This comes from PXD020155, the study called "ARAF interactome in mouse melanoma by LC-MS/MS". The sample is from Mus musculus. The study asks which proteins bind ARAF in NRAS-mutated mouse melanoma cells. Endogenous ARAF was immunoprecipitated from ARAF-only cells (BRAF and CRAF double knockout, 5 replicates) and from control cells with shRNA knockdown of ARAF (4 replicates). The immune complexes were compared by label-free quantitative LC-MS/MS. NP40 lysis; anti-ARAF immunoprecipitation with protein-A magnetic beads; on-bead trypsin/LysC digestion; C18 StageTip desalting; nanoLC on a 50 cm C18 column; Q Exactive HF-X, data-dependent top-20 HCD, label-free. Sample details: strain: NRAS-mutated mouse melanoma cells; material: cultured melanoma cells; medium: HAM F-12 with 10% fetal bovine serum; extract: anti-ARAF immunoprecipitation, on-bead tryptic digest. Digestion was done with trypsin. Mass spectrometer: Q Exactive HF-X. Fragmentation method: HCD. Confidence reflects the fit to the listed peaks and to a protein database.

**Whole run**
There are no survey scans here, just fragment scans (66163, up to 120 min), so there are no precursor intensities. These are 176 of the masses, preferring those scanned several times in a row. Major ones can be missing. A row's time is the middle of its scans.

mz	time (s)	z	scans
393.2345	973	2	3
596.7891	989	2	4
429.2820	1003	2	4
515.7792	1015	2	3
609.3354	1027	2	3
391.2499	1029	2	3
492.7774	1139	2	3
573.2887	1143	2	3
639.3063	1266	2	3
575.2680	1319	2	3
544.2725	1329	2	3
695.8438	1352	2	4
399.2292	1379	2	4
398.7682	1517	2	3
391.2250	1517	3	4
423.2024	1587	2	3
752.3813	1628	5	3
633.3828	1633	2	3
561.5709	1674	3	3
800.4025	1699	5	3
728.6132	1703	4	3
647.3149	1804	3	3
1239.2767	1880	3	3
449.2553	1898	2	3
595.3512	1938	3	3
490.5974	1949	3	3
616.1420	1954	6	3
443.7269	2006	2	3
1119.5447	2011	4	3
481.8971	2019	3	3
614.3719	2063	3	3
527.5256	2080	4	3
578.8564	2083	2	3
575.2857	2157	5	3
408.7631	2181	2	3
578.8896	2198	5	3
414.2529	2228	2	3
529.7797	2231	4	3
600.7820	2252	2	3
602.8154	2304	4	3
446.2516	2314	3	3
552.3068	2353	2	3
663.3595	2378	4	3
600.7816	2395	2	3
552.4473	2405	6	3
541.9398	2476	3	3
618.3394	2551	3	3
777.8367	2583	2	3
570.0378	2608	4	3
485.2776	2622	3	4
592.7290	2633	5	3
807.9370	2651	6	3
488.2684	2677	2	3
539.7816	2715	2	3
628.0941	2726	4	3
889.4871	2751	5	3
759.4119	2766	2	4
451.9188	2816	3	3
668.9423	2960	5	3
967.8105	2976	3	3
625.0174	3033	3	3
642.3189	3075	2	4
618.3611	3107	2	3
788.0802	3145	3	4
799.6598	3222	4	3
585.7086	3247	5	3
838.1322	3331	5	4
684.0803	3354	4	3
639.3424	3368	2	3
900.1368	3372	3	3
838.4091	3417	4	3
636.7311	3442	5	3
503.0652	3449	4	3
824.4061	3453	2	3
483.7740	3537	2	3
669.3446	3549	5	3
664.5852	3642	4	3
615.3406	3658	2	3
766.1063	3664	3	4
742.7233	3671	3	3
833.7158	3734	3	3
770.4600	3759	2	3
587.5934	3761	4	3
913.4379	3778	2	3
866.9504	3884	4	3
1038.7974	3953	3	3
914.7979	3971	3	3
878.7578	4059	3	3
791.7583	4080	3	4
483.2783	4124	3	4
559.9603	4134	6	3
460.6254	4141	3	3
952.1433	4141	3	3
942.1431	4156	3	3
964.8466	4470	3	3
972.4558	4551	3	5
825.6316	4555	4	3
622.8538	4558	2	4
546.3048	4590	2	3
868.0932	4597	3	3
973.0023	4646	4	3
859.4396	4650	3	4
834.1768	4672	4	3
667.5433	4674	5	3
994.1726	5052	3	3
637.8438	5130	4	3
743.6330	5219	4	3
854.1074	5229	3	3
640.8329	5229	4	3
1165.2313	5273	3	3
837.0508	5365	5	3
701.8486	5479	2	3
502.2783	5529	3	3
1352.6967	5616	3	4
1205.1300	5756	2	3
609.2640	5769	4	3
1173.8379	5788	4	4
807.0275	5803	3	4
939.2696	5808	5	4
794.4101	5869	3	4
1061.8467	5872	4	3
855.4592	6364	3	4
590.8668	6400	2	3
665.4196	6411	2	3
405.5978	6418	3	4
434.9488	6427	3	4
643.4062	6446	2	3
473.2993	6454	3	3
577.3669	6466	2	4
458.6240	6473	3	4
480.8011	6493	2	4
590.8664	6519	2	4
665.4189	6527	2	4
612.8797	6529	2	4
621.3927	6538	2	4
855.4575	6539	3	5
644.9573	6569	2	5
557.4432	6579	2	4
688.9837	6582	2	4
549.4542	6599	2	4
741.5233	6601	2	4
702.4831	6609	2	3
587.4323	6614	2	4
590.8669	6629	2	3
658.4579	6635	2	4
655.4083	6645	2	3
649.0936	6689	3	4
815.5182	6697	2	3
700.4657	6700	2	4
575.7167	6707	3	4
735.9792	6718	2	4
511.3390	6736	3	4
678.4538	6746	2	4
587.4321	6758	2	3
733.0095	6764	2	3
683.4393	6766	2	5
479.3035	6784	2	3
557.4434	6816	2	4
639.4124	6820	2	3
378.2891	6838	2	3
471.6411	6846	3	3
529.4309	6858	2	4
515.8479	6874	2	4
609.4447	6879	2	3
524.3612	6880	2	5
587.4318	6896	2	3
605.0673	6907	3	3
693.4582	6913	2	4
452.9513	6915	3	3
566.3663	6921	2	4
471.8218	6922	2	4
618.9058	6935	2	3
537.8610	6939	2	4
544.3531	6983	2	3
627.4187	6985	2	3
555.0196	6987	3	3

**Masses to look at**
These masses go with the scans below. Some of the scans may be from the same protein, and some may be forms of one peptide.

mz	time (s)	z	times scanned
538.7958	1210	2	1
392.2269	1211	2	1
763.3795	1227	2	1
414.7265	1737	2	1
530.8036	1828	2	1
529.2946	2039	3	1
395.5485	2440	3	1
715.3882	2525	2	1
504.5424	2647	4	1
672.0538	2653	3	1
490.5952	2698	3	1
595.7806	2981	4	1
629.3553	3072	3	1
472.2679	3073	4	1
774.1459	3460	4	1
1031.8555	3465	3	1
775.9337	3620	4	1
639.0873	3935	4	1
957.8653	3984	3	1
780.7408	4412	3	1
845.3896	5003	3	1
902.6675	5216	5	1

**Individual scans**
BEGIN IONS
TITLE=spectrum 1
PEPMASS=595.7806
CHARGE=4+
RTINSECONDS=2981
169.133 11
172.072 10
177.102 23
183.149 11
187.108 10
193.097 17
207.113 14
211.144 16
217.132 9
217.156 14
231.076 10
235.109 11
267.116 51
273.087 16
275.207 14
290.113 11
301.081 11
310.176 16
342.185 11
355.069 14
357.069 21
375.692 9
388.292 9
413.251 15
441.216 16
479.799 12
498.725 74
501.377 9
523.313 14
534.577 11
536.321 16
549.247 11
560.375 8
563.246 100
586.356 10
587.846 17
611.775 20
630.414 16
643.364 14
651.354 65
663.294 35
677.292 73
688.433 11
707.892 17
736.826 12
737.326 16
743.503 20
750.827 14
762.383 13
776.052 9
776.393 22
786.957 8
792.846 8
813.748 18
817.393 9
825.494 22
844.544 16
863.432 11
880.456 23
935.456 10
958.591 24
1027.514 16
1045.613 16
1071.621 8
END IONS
Candidate: RRGHNEMDEPMFTQPLMYK
Est. probability: 0.99
Could also be: none
Ion assignments: 310.176: y2, 441.216: y3, 651.354: y5, 880.456: y7, 375.692: b6++, 498.725: b8++, 563.246: b9++, 611.775: b10++, 677.292: b11++, 750.827: b12++, 762.383: y6-NH3, 863.432: y7-NH3, 183.149: internal PL-CO, 211.144: internal PL, 342.185: internal PLM

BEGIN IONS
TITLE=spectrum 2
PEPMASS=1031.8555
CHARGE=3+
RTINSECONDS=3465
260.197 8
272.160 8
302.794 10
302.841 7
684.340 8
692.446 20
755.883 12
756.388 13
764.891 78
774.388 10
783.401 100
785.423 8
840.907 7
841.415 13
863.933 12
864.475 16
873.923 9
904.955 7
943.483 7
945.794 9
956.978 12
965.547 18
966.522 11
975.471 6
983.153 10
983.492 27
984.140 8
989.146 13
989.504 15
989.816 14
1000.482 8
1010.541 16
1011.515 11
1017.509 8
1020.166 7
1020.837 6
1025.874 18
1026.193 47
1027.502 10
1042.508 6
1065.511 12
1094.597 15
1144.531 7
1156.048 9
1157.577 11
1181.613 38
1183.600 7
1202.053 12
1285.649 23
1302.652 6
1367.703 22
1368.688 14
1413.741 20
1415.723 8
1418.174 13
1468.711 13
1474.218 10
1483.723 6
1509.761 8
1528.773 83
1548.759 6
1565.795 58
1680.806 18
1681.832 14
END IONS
Candidate: LGTINERPEFQKDPTWSETGDRYLLK
Est. probability: 0.99
Could also be: none
Ion assignments: 260.197: y2, 692.446: y5, 965.547: y8, 1094.597: y9, 1181.613: y10, 1367.703: y11, 684.340: y11++, 1565.795: y13, 783.401: y13++, 1680.806: y14, 840.907: y14++, 904.955: y15++, 1042.508: y17++, 272.160: b3, 1010.541: b9, 1157.577: b10, 1285.649: b11, 1413.741: b12, 1528.773: b13, 764.891: b13++, 863.933: b15++, 956.978: b16++, 1000.482: b17++, 1474.218: b25++, 1548.759: y13-NH3, 774.388: y13-H2O++, 755.883: b13-H2O++, 756.388: b13-NH3++, 1025.874: p-H2O+++, 1026.193: p-NH3+++, 841.415: y14++ isotope

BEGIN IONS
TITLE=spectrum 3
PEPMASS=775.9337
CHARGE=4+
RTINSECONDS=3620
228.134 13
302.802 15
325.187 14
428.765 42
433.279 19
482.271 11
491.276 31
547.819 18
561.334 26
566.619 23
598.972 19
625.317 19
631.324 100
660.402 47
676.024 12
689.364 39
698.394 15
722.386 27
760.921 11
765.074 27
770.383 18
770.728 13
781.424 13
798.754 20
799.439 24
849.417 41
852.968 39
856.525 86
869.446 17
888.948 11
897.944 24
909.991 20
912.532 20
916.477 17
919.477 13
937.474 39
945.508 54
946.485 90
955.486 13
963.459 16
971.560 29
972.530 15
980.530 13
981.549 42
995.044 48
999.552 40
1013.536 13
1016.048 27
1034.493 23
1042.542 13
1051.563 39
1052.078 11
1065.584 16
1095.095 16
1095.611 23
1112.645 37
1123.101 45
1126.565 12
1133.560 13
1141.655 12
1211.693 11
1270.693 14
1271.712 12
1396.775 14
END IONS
Candidate: VTNRNITLSLVANPSHLEAVDPVVQGKTK
Est. probability: 0.99
Could also be: none
Ion assignments: 433.279: y4, 561.334: y5, 660.402: y6, 856.525: y8, 428.765: y8++, 971.560: y9, 1141.655: y11, 1270.693: y12, 760.921: y14++, 852.968: y16++, 909.991: y17++, 945.508: y18++, 995.044: y19++, 1095.095: y21++, 698.394: b6, 799.439: b7, 912.532: b8, 999.552: b9, 1112.645: b10, 1211.693: b11, 1396.775: b13, 980.530: b18++, 1016.048: b19++, 1065.584: b20++, 1123.101: b21++, 781.424: b22+++, 981.549: b9-H2O, 491.276: b9-H2O++, 1095.611: b10-NH3, 547.819: b10-H2O++, 228.134: internal NI

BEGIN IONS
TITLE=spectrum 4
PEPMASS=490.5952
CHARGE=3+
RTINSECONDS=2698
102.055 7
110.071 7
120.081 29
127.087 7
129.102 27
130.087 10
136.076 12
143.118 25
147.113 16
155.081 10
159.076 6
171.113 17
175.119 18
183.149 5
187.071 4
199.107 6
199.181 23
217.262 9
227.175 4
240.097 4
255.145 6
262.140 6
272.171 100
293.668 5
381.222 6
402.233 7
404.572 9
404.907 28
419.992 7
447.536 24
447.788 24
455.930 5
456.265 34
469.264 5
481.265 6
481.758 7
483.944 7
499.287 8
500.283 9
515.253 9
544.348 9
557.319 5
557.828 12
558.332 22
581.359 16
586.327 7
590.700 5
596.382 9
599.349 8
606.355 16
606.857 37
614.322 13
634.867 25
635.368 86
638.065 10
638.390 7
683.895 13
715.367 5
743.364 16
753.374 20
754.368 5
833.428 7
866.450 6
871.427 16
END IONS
Candidate: ADRATVEQVLDPR
Est. probability: 0.99
Could also be: none
Ion assignments: 175.119: y1, 272.171: y2, 500.283: y4, 599.349: y5, 187.071: b2, 515.253: b5, 614.322: b6, 743.364: b7, 871.427: b8, 255.145: y2-NH3, 469.264: y8-H2O++, 159.076: a2, 586.327: a6, 102.055: imm. E

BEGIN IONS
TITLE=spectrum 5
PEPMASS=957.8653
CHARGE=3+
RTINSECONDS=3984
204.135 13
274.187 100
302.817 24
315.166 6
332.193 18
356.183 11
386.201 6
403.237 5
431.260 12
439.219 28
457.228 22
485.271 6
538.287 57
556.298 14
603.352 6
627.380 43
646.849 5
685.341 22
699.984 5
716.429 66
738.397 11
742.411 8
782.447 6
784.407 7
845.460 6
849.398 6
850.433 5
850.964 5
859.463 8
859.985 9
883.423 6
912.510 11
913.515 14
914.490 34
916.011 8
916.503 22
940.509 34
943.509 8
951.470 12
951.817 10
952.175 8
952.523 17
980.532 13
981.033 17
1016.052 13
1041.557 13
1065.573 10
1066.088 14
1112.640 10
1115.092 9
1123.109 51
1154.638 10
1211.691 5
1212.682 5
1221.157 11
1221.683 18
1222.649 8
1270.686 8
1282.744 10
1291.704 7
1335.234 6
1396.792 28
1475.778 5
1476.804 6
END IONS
Compared with scan 3, the neutral mass is about 229.13 Da lighter. Shared peaks include that scan's b10, b11, b13, b18++, b19++, b20++ and b21++. Shifted by that mass: that scan's y5 to 332.193 (y3 here), y6 to 431.260 (y4 here), y8 to 627.380 (y6 here), y9 to 742.411 (y7 here), y12 to 1041.557 (y10 here).
Candidate: VTNRNITLSLVANPSHLEAVDPVVQGK
Est. probability: 0.99
Could also be: none
Ion assignments: 204.135: y2, 332.193: y3, 431.260: y4, 627.380: y6, 742.411: y7, 1041.557: y10, 1154.638: y11, 1291.704: y12, 1475.778: y14, 738.397: y14++, 315.166: b3, 912.510: b8, 1112.640: b10, 1211.691: b11, 1282.744: b12, 1396.792: b13, 859.463: b16++, 916.011: b17++, 980.532: b18++, 1016.052: b19++, 1065.573: b20++, 1123.109: b21++, 1221.157: b23++, 1270.686: b24++, 1476.804: b14-NH3, 850.964: b16-NH3++, 952.175: p-NH3+++, 981.033: b18++ isotope

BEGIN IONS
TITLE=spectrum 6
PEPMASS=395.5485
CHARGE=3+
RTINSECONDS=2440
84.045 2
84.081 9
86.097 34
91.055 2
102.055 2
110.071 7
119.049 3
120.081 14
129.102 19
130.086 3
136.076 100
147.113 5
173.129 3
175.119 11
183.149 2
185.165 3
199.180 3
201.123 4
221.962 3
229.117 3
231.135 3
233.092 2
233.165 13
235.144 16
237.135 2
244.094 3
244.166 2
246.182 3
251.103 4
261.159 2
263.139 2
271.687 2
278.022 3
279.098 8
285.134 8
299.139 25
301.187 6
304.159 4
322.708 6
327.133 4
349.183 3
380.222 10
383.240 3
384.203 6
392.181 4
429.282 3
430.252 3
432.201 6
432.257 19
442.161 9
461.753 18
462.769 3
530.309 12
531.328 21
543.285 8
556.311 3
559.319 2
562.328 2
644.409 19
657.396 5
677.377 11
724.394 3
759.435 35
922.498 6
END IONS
Candidate: VYYDLVKER
Est. probability: 0.99
Could also be: none
Ion assignments: 175.119: y1, 304.159: y2, 432.257: y3, 531.328: y4, 644.409: y5, 322.708: y5++, 759.435: y6, 380.222: y6++, 922.498: y7, 461.753: y7++, 543.285: y8++, 263.139: b2, 235.144: a2, 201.123: internal DL-CO, 229.117: internal DL, 251.103: internal YD-CO, 279.098: internal YD, 299.139: internal YY-CO, 327.133: internal YY, 392.181: internal YDL, 442.161: internal YYD, 84.045: imm. E-H2O, 84.081: imm. K-NH3, 86.097: imm. L/I, 102.055: imm. E, 136.076: imm. Y

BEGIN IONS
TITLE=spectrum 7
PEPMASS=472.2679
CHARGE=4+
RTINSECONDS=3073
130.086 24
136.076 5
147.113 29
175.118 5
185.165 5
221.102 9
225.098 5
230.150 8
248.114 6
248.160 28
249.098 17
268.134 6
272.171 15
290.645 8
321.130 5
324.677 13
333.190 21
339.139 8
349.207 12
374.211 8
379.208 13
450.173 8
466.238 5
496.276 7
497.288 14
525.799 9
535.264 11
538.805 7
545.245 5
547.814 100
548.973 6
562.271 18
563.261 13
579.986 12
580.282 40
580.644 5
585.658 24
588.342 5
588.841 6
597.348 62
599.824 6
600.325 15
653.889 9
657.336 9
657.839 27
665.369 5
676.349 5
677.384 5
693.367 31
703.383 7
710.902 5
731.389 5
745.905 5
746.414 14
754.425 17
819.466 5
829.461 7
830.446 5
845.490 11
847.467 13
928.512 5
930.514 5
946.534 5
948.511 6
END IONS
Candidate: IQHSNIVTLREVFTTK
Est. probability: 0.99
Could also be: none
Ion assignments: 147.113: y1, 248.160: y2, 349.207: y3, 496.276: y4, 497.288: y8++, 547.814: y9++, 597.348: y10++, 653.889: y11++, 754.425: y13++, 548.973: y14+++, 379.208: b3, 466.238: b4, 580.282: b5, 290.645: b5++, 693.367: b6, 130.086: y1-NH3, 230.150: y2-H2O, 538.805: y9-H2O++, 588.342: y10-H2O++, 562.271: b5-H2O, 563.261: b5-NH3, 665.369: a6, 225.098: internal HS, 321.130: internal HSN-H2O, 339.139: internal HSN, 588.841: y10-H2O++ isotope

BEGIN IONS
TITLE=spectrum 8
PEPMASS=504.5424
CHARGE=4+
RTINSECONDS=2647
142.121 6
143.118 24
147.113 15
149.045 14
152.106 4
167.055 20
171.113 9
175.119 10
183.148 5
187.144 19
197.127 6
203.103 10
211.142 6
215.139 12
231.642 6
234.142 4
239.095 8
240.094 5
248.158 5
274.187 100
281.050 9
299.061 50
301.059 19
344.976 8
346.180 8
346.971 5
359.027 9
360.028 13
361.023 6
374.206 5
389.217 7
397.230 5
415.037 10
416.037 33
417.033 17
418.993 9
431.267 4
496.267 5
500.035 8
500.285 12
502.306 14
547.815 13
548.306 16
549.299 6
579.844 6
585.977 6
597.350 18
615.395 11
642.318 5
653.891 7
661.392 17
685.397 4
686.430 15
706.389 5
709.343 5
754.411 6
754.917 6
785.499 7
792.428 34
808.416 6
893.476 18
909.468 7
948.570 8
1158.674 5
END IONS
Candidate: unidentified

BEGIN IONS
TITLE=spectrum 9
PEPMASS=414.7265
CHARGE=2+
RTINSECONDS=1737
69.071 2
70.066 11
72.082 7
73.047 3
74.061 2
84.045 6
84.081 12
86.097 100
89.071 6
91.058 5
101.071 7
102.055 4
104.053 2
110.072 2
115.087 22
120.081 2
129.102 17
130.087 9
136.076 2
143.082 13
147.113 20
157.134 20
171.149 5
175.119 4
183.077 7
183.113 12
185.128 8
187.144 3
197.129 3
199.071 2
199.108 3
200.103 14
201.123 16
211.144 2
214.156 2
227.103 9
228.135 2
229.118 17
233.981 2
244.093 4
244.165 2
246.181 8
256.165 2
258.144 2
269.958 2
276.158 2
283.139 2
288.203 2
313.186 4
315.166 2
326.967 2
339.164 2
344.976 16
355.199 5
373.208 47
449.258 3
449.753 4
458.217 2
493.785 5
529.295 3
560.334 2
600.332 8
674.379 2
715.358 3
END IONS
Candidate: LDAGVPEK
Est. probability: 0.99
Could also be: none
Ion assignments: 147.113: y1, 276.158: y2, 373.208: y3, 529.295: y5, 600.332: y6, 715.358: y7, 229.118: b2, 129.102: y1-H2O, 130.087: y1-NH3, 258.144: y2-H2O, 355.199: y3-H2O, 339.164: b4-H2O, 201.123: a2, 197.129: internal VP, 199.108: internal PE-CO, 227.103: internal PE, 228.135: internal AGV, 244.093: internal DAG, 70.066: imm. P, 72.082: imm. V, 84.045: imm. E-H2O, 84.081: imm. K-NH3, 86.097: imm. L/I, 102.055: imm. E

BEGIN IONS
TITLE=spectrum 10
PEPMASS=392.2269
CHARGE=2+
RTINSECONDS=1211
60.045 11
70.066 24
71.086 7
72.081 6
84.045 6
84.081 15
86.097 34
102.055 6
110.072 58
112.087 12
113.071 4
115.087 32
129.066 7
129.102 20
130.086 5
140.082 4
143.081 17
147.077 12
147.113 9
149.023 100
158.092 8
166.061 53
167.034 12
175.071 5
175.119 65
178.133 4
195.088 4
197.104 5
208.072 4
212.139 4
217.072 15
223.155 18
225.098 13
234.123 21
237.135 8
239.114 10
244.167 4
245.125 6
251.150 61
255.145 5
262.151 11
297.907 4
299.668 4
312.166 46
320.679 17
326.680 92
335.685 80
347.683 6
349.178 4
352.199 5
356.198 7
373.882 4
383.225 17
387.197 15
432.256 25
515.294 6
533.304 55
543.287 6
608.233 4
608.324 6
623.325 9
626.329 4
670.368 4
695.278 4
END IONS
Candidate: IHTGLSR
Est. probability: 0.99
Could also be: none
Ion assignments: 175.119: y1, 262.151: y2, 432.256: y4, 533.304: y5, 670.368: y6, 335.685: y6++, 251.150: b2, 352.199: b3, 158.092: y1-NH3, 245.125: y2-NH3, 515.294: y5-H2O, 326.680: y6-H2O++, 223.155: a2, 383.225: p-H2O++, 239.114: internal HT, 60.045: imm. S, 86.097: imm. L/I, 110.072: imm. H, 112.087: imm. R-NH3

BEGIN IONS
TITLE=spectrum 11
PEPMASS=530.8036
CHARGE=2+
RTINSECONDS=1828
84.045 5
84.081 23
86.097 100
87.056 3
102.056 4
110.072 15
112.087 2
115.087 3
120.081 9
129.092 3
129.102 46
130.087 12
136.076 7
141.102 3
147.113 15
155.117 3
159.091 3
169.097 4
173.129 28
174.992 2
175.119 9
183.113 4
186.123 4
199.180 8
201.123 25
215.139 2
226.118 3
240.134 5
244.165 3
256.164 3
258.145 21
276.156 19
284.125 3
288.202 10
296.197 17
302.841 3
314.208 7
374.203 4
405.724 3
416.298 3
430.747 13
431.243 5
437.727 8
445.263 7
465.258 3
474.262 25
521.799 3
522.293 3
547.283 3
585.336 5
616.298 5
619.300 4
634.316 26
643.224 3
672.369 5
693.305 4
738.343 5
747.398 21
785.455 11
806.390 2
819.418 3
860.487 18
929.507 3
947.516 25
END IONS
Candidate: ISLISRDEK
Est. probability: 0.99
Could also be: none
Ion assignments: 147.113: y1, 276.156: y2, 547.283: y4, 634.316: y5, 747.398: y6, 374.203: y6++, 860.487: y7, 430.747: y7++, 947.516: y8, 474.262: y8++, 201.123: b2, 314.208: b3, 785.455: b7, 129.102: y1-H2O, 130.087: y1-NH3, 258.145: y2-H2O, 929.507: y8-H2O, 465.258: y8-H2O++, 183.113: b2-H2O, 296.197: b3-H2O, 173.129: a2, 521.799: p-H2O++, 522.293: p-NH3++, 84.045: imm. E-H2O, 84.081: imm. K-NH3, 86.097: imm. L/I, 102.056: imm. E, 112.087: imm. R-NH3

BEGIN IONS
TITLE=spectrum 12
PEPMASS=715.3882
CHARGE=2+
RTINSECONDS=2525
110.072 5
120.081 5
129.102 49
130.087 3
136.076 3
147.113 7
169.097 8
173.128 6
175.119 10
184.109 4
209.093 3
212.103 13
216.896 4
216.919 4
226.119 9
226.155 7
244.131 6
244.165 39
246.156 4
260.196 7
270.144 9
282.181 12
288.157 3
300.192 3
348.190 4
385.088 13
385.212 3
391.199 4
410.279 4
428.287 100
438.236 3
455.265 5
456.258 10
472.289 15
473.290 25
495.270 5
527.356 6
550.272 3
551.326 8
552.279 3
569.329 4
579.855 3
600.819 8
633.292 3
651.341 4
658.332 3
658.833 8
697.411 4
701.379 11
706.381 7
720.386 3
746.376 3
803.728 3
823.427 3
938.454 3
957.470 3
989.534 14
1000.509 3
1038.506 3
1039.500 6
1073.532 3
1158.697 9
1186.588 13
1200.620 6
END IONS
Candidate: KTPNPTASEFIPK
Est. probability: 0.99
Could also be: none
Ion assignments: 147.113: y1, 244.165: y2, 720.386: y6, 989.534: y9, 495.270: y9++, 1200.620: y11, 600.819: y11++, 651.341: y12++, 1073.532: b10, 1186.588: b11, 129.102: y1-H2O, 130.087: y1-NH3, 226.155: y2-H2O, 438.236: y8-NH3++, 706.381: p-H2O++, 270.144: internal PTA, 633.292: internal PTASEF, 120.081: imm. F

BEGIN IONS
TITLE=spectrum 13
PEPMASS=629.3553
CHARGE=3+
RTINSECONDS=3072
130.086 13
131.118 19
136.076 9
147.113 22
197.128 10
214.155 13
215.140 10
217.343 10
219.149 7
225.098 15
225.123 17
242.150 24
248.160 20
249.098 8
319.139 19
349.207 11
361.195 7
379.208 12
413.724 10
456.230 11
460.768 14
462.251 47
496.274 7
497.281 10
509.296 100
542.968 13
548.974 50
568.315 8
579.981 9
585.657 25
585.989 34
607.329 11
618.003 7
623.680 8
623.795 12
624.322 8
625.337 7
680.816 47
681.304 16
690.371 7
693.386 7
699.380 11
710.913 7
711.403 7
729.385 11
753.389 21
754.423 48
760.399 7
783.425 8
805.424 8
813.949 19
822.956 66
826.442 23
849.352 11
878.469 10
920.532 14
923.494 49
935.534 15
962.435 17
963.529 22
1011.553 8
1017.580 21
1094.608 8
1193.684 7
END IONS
The same neutral mass as scan 7, at another charge and at about the same time. Recurring here: scan 7's b3, y1, y2, y3, y4, y13++ and y14+++.
Candidate: IQHSNIVTLREVFTTK
Est. probability: 0.99
Could also be: none
Ion assignments: 147.113: y1, 248.160: y2, 349.207: y3, 496.274: y4, 1094.608: y9, 1193.684: y10, 710.913: y12++, 754.423: y13++, 822.956: y14++, 548.974: y14+++, 242.150: b2, 379.208: b3, 130.086: y1-NH3, 813.949: y14-H2O++, 878.469: y15-NH3++, 225.123: b2-NH3, 361.195: b3-H2O, 214.155: a2, 623.680: p-NH3+++
Likely co-fragmented peptide: ELPREQPLPPGPIGTER, 3+, precursor 629.34. Ions: 729.385: y7, 753.389: b6, 826.442: y8, 923.494: y9, 963.529: b8

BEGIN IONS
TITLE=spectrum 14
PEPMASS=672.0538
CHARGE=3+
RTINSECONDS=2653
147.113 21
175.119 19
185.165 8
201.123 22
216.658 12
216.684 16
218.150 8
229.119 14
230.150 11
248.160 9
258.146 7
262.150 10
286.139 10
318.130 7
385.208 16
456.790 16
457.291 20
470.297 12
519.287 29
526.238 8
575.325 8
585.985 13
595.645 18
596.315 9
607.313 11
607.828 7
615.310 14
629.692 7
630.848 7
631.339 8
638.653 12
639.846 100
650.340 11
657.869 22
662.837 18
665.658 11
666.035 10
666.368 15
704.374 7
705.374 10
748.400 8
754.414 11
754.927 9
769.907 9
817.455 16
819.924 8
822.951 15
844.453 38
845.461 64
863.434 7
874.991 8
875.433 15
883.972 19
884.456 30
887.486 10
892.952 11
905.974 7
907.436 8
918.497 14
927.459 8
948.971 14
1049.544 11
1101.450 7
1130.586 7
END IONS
Compared with scan 13, this peptide measures about 128.10 Da heavier. Recurring here: scan 13's y1, y2, y13++ and y14++.
Candidate: KIQHSNIVTLREVFTTK
Est. probability: 0.90
Could also be: none
Ion assignments: 147.113: y1, 248.160: y2, 754.414: y13++, 822.951: y14++, 230.150: y2-H2O, 874.991: b15-H2O++, 666.368: p-NH3+++
Likely co-fragmented peptide: EARYIAITMM[Oxidation]K, 2+, precursor 671.85. Ions: 526.238: y4, 704.374: b6, 817.455: b7, 1049.544: b9

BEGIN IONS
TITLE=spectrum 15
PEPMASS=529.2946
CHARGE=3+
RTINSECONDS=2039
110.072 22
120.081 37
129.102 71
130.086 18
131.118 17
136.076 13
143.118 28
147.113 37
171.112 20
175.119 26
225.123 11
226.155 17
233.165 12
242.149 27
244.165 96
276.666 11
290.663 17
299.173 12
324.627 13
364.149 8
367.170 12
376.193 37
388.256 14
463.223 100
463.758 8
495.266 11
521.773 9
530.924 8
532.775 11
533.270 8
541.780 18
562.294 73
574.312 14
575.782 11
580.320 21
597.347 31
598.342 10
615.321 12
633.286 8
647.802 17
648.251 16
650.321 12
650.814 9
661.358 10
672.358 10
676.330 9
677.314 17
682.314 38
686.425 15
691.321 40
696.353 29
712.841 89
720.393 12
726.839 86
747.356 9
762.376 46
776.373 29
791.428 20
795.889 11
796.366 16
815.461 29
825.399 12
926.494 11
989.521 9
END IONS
Against scan 12, the neutral mass is about 156.10 Da heavier. The peaks in common include that scan's y1, y2, y6, y9 and y9++.
Candidate: RKTPNPTASEFIPK
Est. probability: 0.99
Could also be: none
Ion assignments: 147.113: y1, 244.165: y2, 720.393: y6, 791.428: y7, 989.521: y9, 495.266: y9++, 597.347: b5, 299.173: b5++, 541.780: b10++, 615.321: b11++, 129.102: y1-H2O, 130.086: y1-NH3, 226.155: y2-H2O, 580.320: b5-NH3, 290.663: b5-NH3++, 532.775: b10-H2O++, 533.270: b10-NH3++, 364.149: internal SEF, 633.286: internal PTASEF, 120.081: imm. F
Likely co-fragmented peptide: GRGGGGGGFRGFSSGSAVVSGGSR, 4+, precursor 529.01. Ions: 175.119: y1, 376.193: y4, 463.223: y5, 562.294: y6, 661.358: y7

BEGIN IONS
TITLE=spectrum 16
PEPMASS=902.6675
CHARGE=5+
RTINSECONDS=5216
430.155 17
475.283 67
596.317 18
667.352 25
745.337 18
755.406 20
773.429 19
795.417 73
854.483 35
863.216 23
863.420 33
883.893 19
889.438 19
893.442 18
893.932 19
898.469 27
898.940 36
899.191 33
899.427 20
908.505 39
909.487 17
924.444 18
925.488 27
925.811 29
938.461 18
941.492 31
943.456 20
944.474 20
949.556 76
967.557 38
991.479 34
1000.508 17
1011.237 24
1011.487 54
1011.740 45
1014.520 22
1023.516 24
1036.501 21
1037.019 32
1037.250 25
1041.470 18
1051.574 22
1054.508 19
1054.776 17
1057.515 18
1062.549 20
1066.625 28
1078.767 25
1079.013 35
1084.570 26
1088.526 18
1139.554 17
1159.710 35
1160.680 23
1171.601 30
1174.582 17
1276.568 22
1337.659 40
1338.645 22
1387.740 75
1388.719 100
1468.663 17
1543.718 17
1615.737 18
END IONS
Candidate: HLITMAQIDQADMPAVPTEVDSYHSLFPLEPLPPPNRIQK
Est. probability: 0.60
Could also be: none
Ion assignments: 949.556: y8, 475.283: y8++, 1159.710: y10, 1387.740: y24++, 925.488: y24+++, 596.317: b5, 667.352: b6, 795.417: b7, 908.505: b8, 1023.516: b9, 1337.659: b12, 430.155: internal DQAD

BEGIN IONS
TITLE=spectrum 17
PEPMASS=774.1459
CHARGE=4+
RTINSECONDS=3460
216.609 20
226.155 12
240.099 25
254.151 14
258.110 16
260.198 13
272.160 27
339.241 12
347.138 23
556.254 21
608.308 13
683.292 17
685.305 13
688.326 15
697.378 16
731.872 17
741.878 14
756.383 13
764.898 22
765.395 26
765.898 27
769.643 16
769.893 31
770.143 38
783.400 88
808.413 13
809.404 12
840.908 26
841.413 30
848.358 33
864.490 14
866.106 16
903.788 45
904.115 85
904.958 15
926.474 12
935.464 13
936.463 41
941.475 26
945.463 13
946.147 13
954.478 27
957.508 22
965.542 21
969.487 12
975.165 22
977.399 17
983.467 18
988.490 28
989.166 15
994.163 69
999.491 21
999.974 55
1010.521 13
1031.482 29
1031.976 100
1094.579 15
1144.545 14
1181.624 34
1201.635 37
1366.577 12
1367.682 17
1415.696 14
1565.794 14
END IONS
The same neutral mass as scan 2, at another charge and at about the same time. Recurring here: scan 2's y8, y9, y10, y11, y13, y13++, y14++ and y15++.
Candidate: LGTINERPEFQKDPTWSETGDRYLLK
Est. probability: 0.99
Could also be: none
Ion assignments: 260.198: y2, 864.490: y7, 965.542: y8, 1094.579: y9, 1181.624: y10, 1367.682: y11, 1565.794: y13, 783.400: y13++, 840.908: y14++, 904.958: y15++, 903.788: y22+++, 941.475: y23+++, 975.165: y24+++, 994.163: y25+++, 272.160: b3, 1010.521: b9, 764.898: b13++, 945.463: b24+++, 254.151: b3-H2O, 756.383: b13-NH3++, 769.643: p-H2O++++, 769.893: p-NH3++++, 765.395: b13++ isotope, 765.898: b13++ 2nd isotope, 770.143: p-NH3++++ isotope, 841.413: y14++ isotope, 904.115: y22+++ isotope
Likely co-fragmented peptide: EQPPRFAQPGSFEYEYAM[Oxidation]R, 3+, precursor 773.69. Ions: 258.110: b2, 556.254: y4, 848.358: y6, 954.478: b8, 977.399: y7

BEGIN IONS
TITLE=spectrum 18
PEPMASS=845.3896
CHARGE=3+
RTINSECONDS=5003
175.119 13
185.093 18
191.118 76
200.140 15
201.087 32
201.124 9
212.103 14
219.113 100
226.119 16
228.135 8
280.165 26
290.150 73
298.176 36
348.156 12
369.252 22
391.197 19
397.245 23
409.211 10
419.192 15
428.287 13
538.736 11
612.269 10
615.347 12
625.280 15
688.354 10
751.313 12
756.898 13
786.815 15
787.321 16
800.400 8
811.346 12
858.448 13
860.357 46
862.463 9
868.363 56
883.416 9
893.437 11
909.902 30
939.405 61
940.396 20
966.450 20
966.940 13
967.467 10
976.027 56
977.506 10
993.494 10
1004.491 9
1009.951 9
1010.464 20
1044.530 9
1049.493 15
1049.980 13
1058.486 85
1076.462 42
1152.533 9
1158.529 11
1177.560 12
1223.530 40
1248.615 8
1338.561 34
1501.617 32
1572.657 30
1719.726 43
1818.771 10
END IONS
Candidate: AFAEPSLVFAYDFHAGGETMMSR
Est. probability: 0.99
Could also be: none
Ion assignments: 175.119: y1, 625.280: y5, 811.346: y7, 868.363: y8, 939.405: y9, 1076.462: y10, 538.736: y10++, 1223.530: y11, 612.269: y11++, 1338.561: y12, 1501.617: y13, 751.313: y13++, 1572.657: y14, 1719.726: y15, 909.902: y16++, 966.450: y17++, 1009.951: y18++, 1058.486: y19++, 1158.529: y21++, 219.113: b2, 290.150: b3, 419.192: b4, 1049.980: y19-NH3++, 191.118: a2, 391.197: a4, 185.093: internal PS, 201.087: internal AE, 201.124: internal SL, 280.165: internal PSL-H2O, 298.176: internal PSL, 348.156: internal FAE, 397.245: internal PSLV, 615.347: internal PSLVFA

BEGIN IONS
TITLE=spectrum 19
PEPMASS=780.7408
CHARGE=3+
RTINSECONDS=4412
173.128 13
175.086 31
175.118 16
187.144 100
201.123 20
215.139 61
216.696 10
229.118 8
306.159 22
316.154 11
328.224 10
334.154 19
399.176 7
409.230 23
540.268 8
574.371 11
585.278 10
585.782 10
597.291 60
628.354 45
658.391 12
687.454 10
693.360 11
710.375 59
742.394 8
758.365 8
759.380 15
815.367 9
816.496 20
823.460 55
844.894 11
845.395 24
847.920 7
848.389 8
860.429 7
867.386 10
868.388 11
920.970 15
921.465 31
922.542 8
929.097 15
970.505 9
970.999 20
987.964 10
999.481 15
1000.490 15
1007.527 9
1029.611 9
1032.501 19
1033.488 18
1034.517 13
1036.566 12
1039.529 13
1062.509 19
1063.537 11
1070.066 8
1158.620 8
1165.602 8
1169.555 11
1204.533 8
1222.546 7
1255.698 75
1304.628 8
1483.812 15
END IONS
Candidate: TIIDKSSEMGIENVILGMPHR
Est. probability: 0.99
Could also be: none
Ion assignments: 175.118: y1, 409.230: y3, 540.268: y4, 597.291: y5, 710.375: y6, 823.460: y7, 1036.566: y9, 1165.602: y10, 1063.537: y19++, 215.139: b2, 328.224: b3, 1062.509: b10, 1304.628: b12, 759.380: b14++, 187.144: a2, 1034.517: a10, 201.123: internal ID-CO, 229.118: internal ID
Likely co-fragmented peptide: TILSNQTVDIPENVEITLKGR, 3+, precursor 780.76. Ions: 687.454: y6, 816.496: y7, 1255.698: y11, 1483.812: y13

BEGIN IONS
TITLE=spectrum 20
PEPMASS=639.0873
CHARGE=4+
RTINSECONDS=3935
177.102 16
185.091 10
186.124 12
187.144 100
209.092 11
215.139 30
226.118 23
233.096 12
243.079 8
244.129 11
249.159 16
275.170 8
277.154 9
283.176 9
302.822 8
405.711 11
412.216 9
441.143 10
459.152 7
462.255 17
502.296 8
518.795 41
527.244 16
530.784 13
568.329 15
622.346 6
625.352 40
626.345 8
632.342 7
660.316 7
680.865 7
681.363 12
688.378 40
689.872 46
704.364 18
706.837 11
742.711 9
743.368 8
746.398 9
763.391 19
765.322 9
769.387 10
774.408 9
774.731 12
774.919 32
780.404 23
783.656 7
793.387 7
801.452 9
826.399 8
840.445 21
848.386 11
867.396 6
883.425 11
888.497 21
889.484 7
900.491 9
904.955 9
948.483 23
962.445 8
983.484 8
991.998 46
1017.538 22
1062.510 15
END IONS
Candidate: TIIDKSSEMGIENVILGMPHRGR
Est. probability: 0.99
Could also be: none
Ion assignments: 405.711: y7++, 462.255: y8++, 518.795: y9++, 568.329: y10++, 625.352: y11++, 689.872: y12++, 774.919: y14++, 840.445: y15++, 948.483: y17++, 991.998: y18++, 704.364: y19+++, 742.711: y20+++, 780.404: y21+++, 215.139: b2, 1062.510: b10, 774.731: b21+++, 793.387: y7-NH3, 680.865: y12-H2O++, 681.363: y12-NH3++, 983.484: y18-NH3++, 187.144: a2, 244.129: internal DK
Likely co-fragmented peptide: EMESIWNLQK, 2+, precursor 639.31. Ions: 275.170: y2, 502.296: y4, 688.378: y5, 888.497: y7, 1017.538: y8

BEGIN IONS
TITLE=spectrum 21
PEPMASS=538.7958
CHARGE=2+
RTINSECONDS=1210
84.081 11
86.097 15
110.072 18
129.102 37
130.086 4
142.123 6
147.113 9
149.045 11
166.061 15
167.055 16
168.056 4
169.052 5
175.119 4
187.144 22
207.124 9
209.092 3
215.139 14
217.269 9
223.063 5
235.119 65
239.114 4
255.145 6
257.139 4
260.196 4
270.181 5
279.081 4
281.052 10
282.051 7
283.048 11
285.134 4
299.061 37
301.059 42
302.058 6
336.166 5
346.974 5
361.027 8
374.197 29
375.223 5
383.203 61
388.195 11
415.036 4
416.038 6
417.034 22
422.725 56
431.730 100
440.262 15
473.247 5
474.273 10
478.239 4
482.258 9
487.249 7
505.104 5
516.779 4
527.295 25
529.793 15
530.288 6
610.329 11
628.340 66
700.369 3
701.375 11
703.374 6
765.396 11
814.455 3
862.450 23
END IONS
Candidate: ITPHTSPAPR
Est. probability: 0.99
Could also be: none
Ion assignments: 175.119: y1, 440.262: y4, 527.295: y5, 628.340: y6, 765.396: y7, 383.203: y7++, 862.450: y8, 431.730: y8++, 482.258: y9++, 215.139: b2, 255.145: y2-NH3, 610.329: y6-H2O, 374.197: y7-H2O++, 422.725: y8-H2O++, 473.247: y9-H2O++, 187.144: a2, 529.793: p-H2O++, 530.288: p-NH3++, 207.124: internal PH-CO, 235.119: internal PH, 239.114: internal HT, 336.166: internal TPH, 86.097: imm. L/I, 110.072: imm. H

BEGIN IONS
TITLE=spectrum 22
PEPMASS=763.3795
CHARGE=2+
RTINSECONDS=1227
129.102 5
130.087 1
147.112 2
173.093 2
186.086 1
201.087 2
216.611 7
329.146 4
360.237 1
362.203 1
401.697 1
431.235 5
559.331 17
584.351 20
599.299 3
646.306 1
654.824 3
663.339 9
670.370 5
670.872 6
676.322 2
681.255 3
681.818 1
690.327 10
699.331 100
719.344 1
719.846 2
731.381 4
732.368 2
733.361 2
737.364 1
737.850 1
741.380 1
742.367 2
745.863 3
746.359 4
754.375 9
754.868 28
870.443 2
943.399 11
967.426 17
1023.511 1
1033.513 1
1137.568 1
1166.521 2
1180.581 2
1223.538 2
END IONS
Candidate: AEQFYRGDAQGRK
Est. probability: 0.99
Could also be: none
Ion assignments: 147.112: y1, 360.237: y3, 559.331: y5, 731.381: y7, 663.339: y11++, 201.087: b2, 329.146: b3, 967.426: b8, 1166.521: b10, 1223.538: b11, 690.327: b12++, 129.102: y1-H2O, 130.087: y1-NH3, 870.443: y8-NH3, 1033.513: y9-NH3, 1180.581: y10-NH3, 654.824: y11-NH3++, 719.344: y12-NH3++, 681.818: b12-NH3++, 173.093: a2, 754.375: p-H2O++, 754.868: p-NH3++, 719.846: y12-NH3++ isotope

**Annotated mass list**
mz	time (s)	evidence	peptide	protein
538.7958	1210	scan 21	ITPHTSPAPR	Pan3
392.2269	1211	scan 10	IHTGLSR	Ogdhl
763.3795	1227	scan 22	AEQFYRGDAQGRK	Ogdhl
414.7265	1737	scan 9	LDAGVPEK	Pan3
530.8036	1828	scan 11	ISLISRDEK	Pan3
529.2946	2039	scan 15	RKTPNPTASEFIPK	a variant or close relative of Pan3
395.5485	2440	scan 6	VYYDLVKER	Ogdhl
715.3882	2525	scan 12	KTPNPTASEFIPK	a variant or close relative of Pan3
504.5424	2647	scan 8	unlabelled	-
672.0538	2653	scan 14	KIQHSNIVTLREVFTTK	Pan3
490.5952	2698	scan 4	ADRATVEQVLDPR	Riok1
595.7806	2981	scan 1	RRGHNEMDEPMFTQPLMYK	Ogdhl
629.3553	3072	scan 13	IQHSNIVTLREVFTTK	Pan3
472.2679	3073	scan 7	IQHSNIVTLREVFTTK	Pan3
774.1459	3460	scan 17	LGTINERPEFQKDPTWSETGDRYLLK	Pan3
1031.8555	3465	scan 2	LGTINERPEFQKDPTWSETGDRYLLK	Pan3
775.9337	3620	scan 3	VTNRNITLSLVANPSHLEAVDPVVQGKTK	Ogdhl
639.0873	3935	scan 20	TIIDKSSEMGIENVILGMPHRGR	Ogdhl
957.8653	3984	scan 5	VTNRNITLSLVANPSHLEAVDPVVQGK	Ogdhl
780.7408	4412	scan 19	TIIDKSSEMGIENVILGMPHR	Ogdhl
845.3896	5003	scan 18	AFAEPSLVFAYDFHAGGETMMSR	Pan3
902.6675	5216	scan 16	HLITMAQIDQADMPAVPTEVDSYHSLFPLEPLPPPNRIQK (uncertain)	Pan3, if the peptide is right

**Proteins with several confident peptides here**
- Scans 1, 3, 5, 6, 10, 19, 20 and 22: 8 peptides of 2-oxoglutarate dehydrogenase-like, mitochondrial (Ogdhl, B2RXT3). These scans cover residues 279-301, 348-389, 497-515, 618-624 and 894-902 of its 1010 residues.
- Scans 2, 7, 9, 11, 12, 13, 14, 15, 17, 18 and 21: 9 peptides of PAN2-PAN3 deadenylation complex subunit Pan3 (Pan3, Q640Q5) or of its close relatives. Scan 16 may belong here too.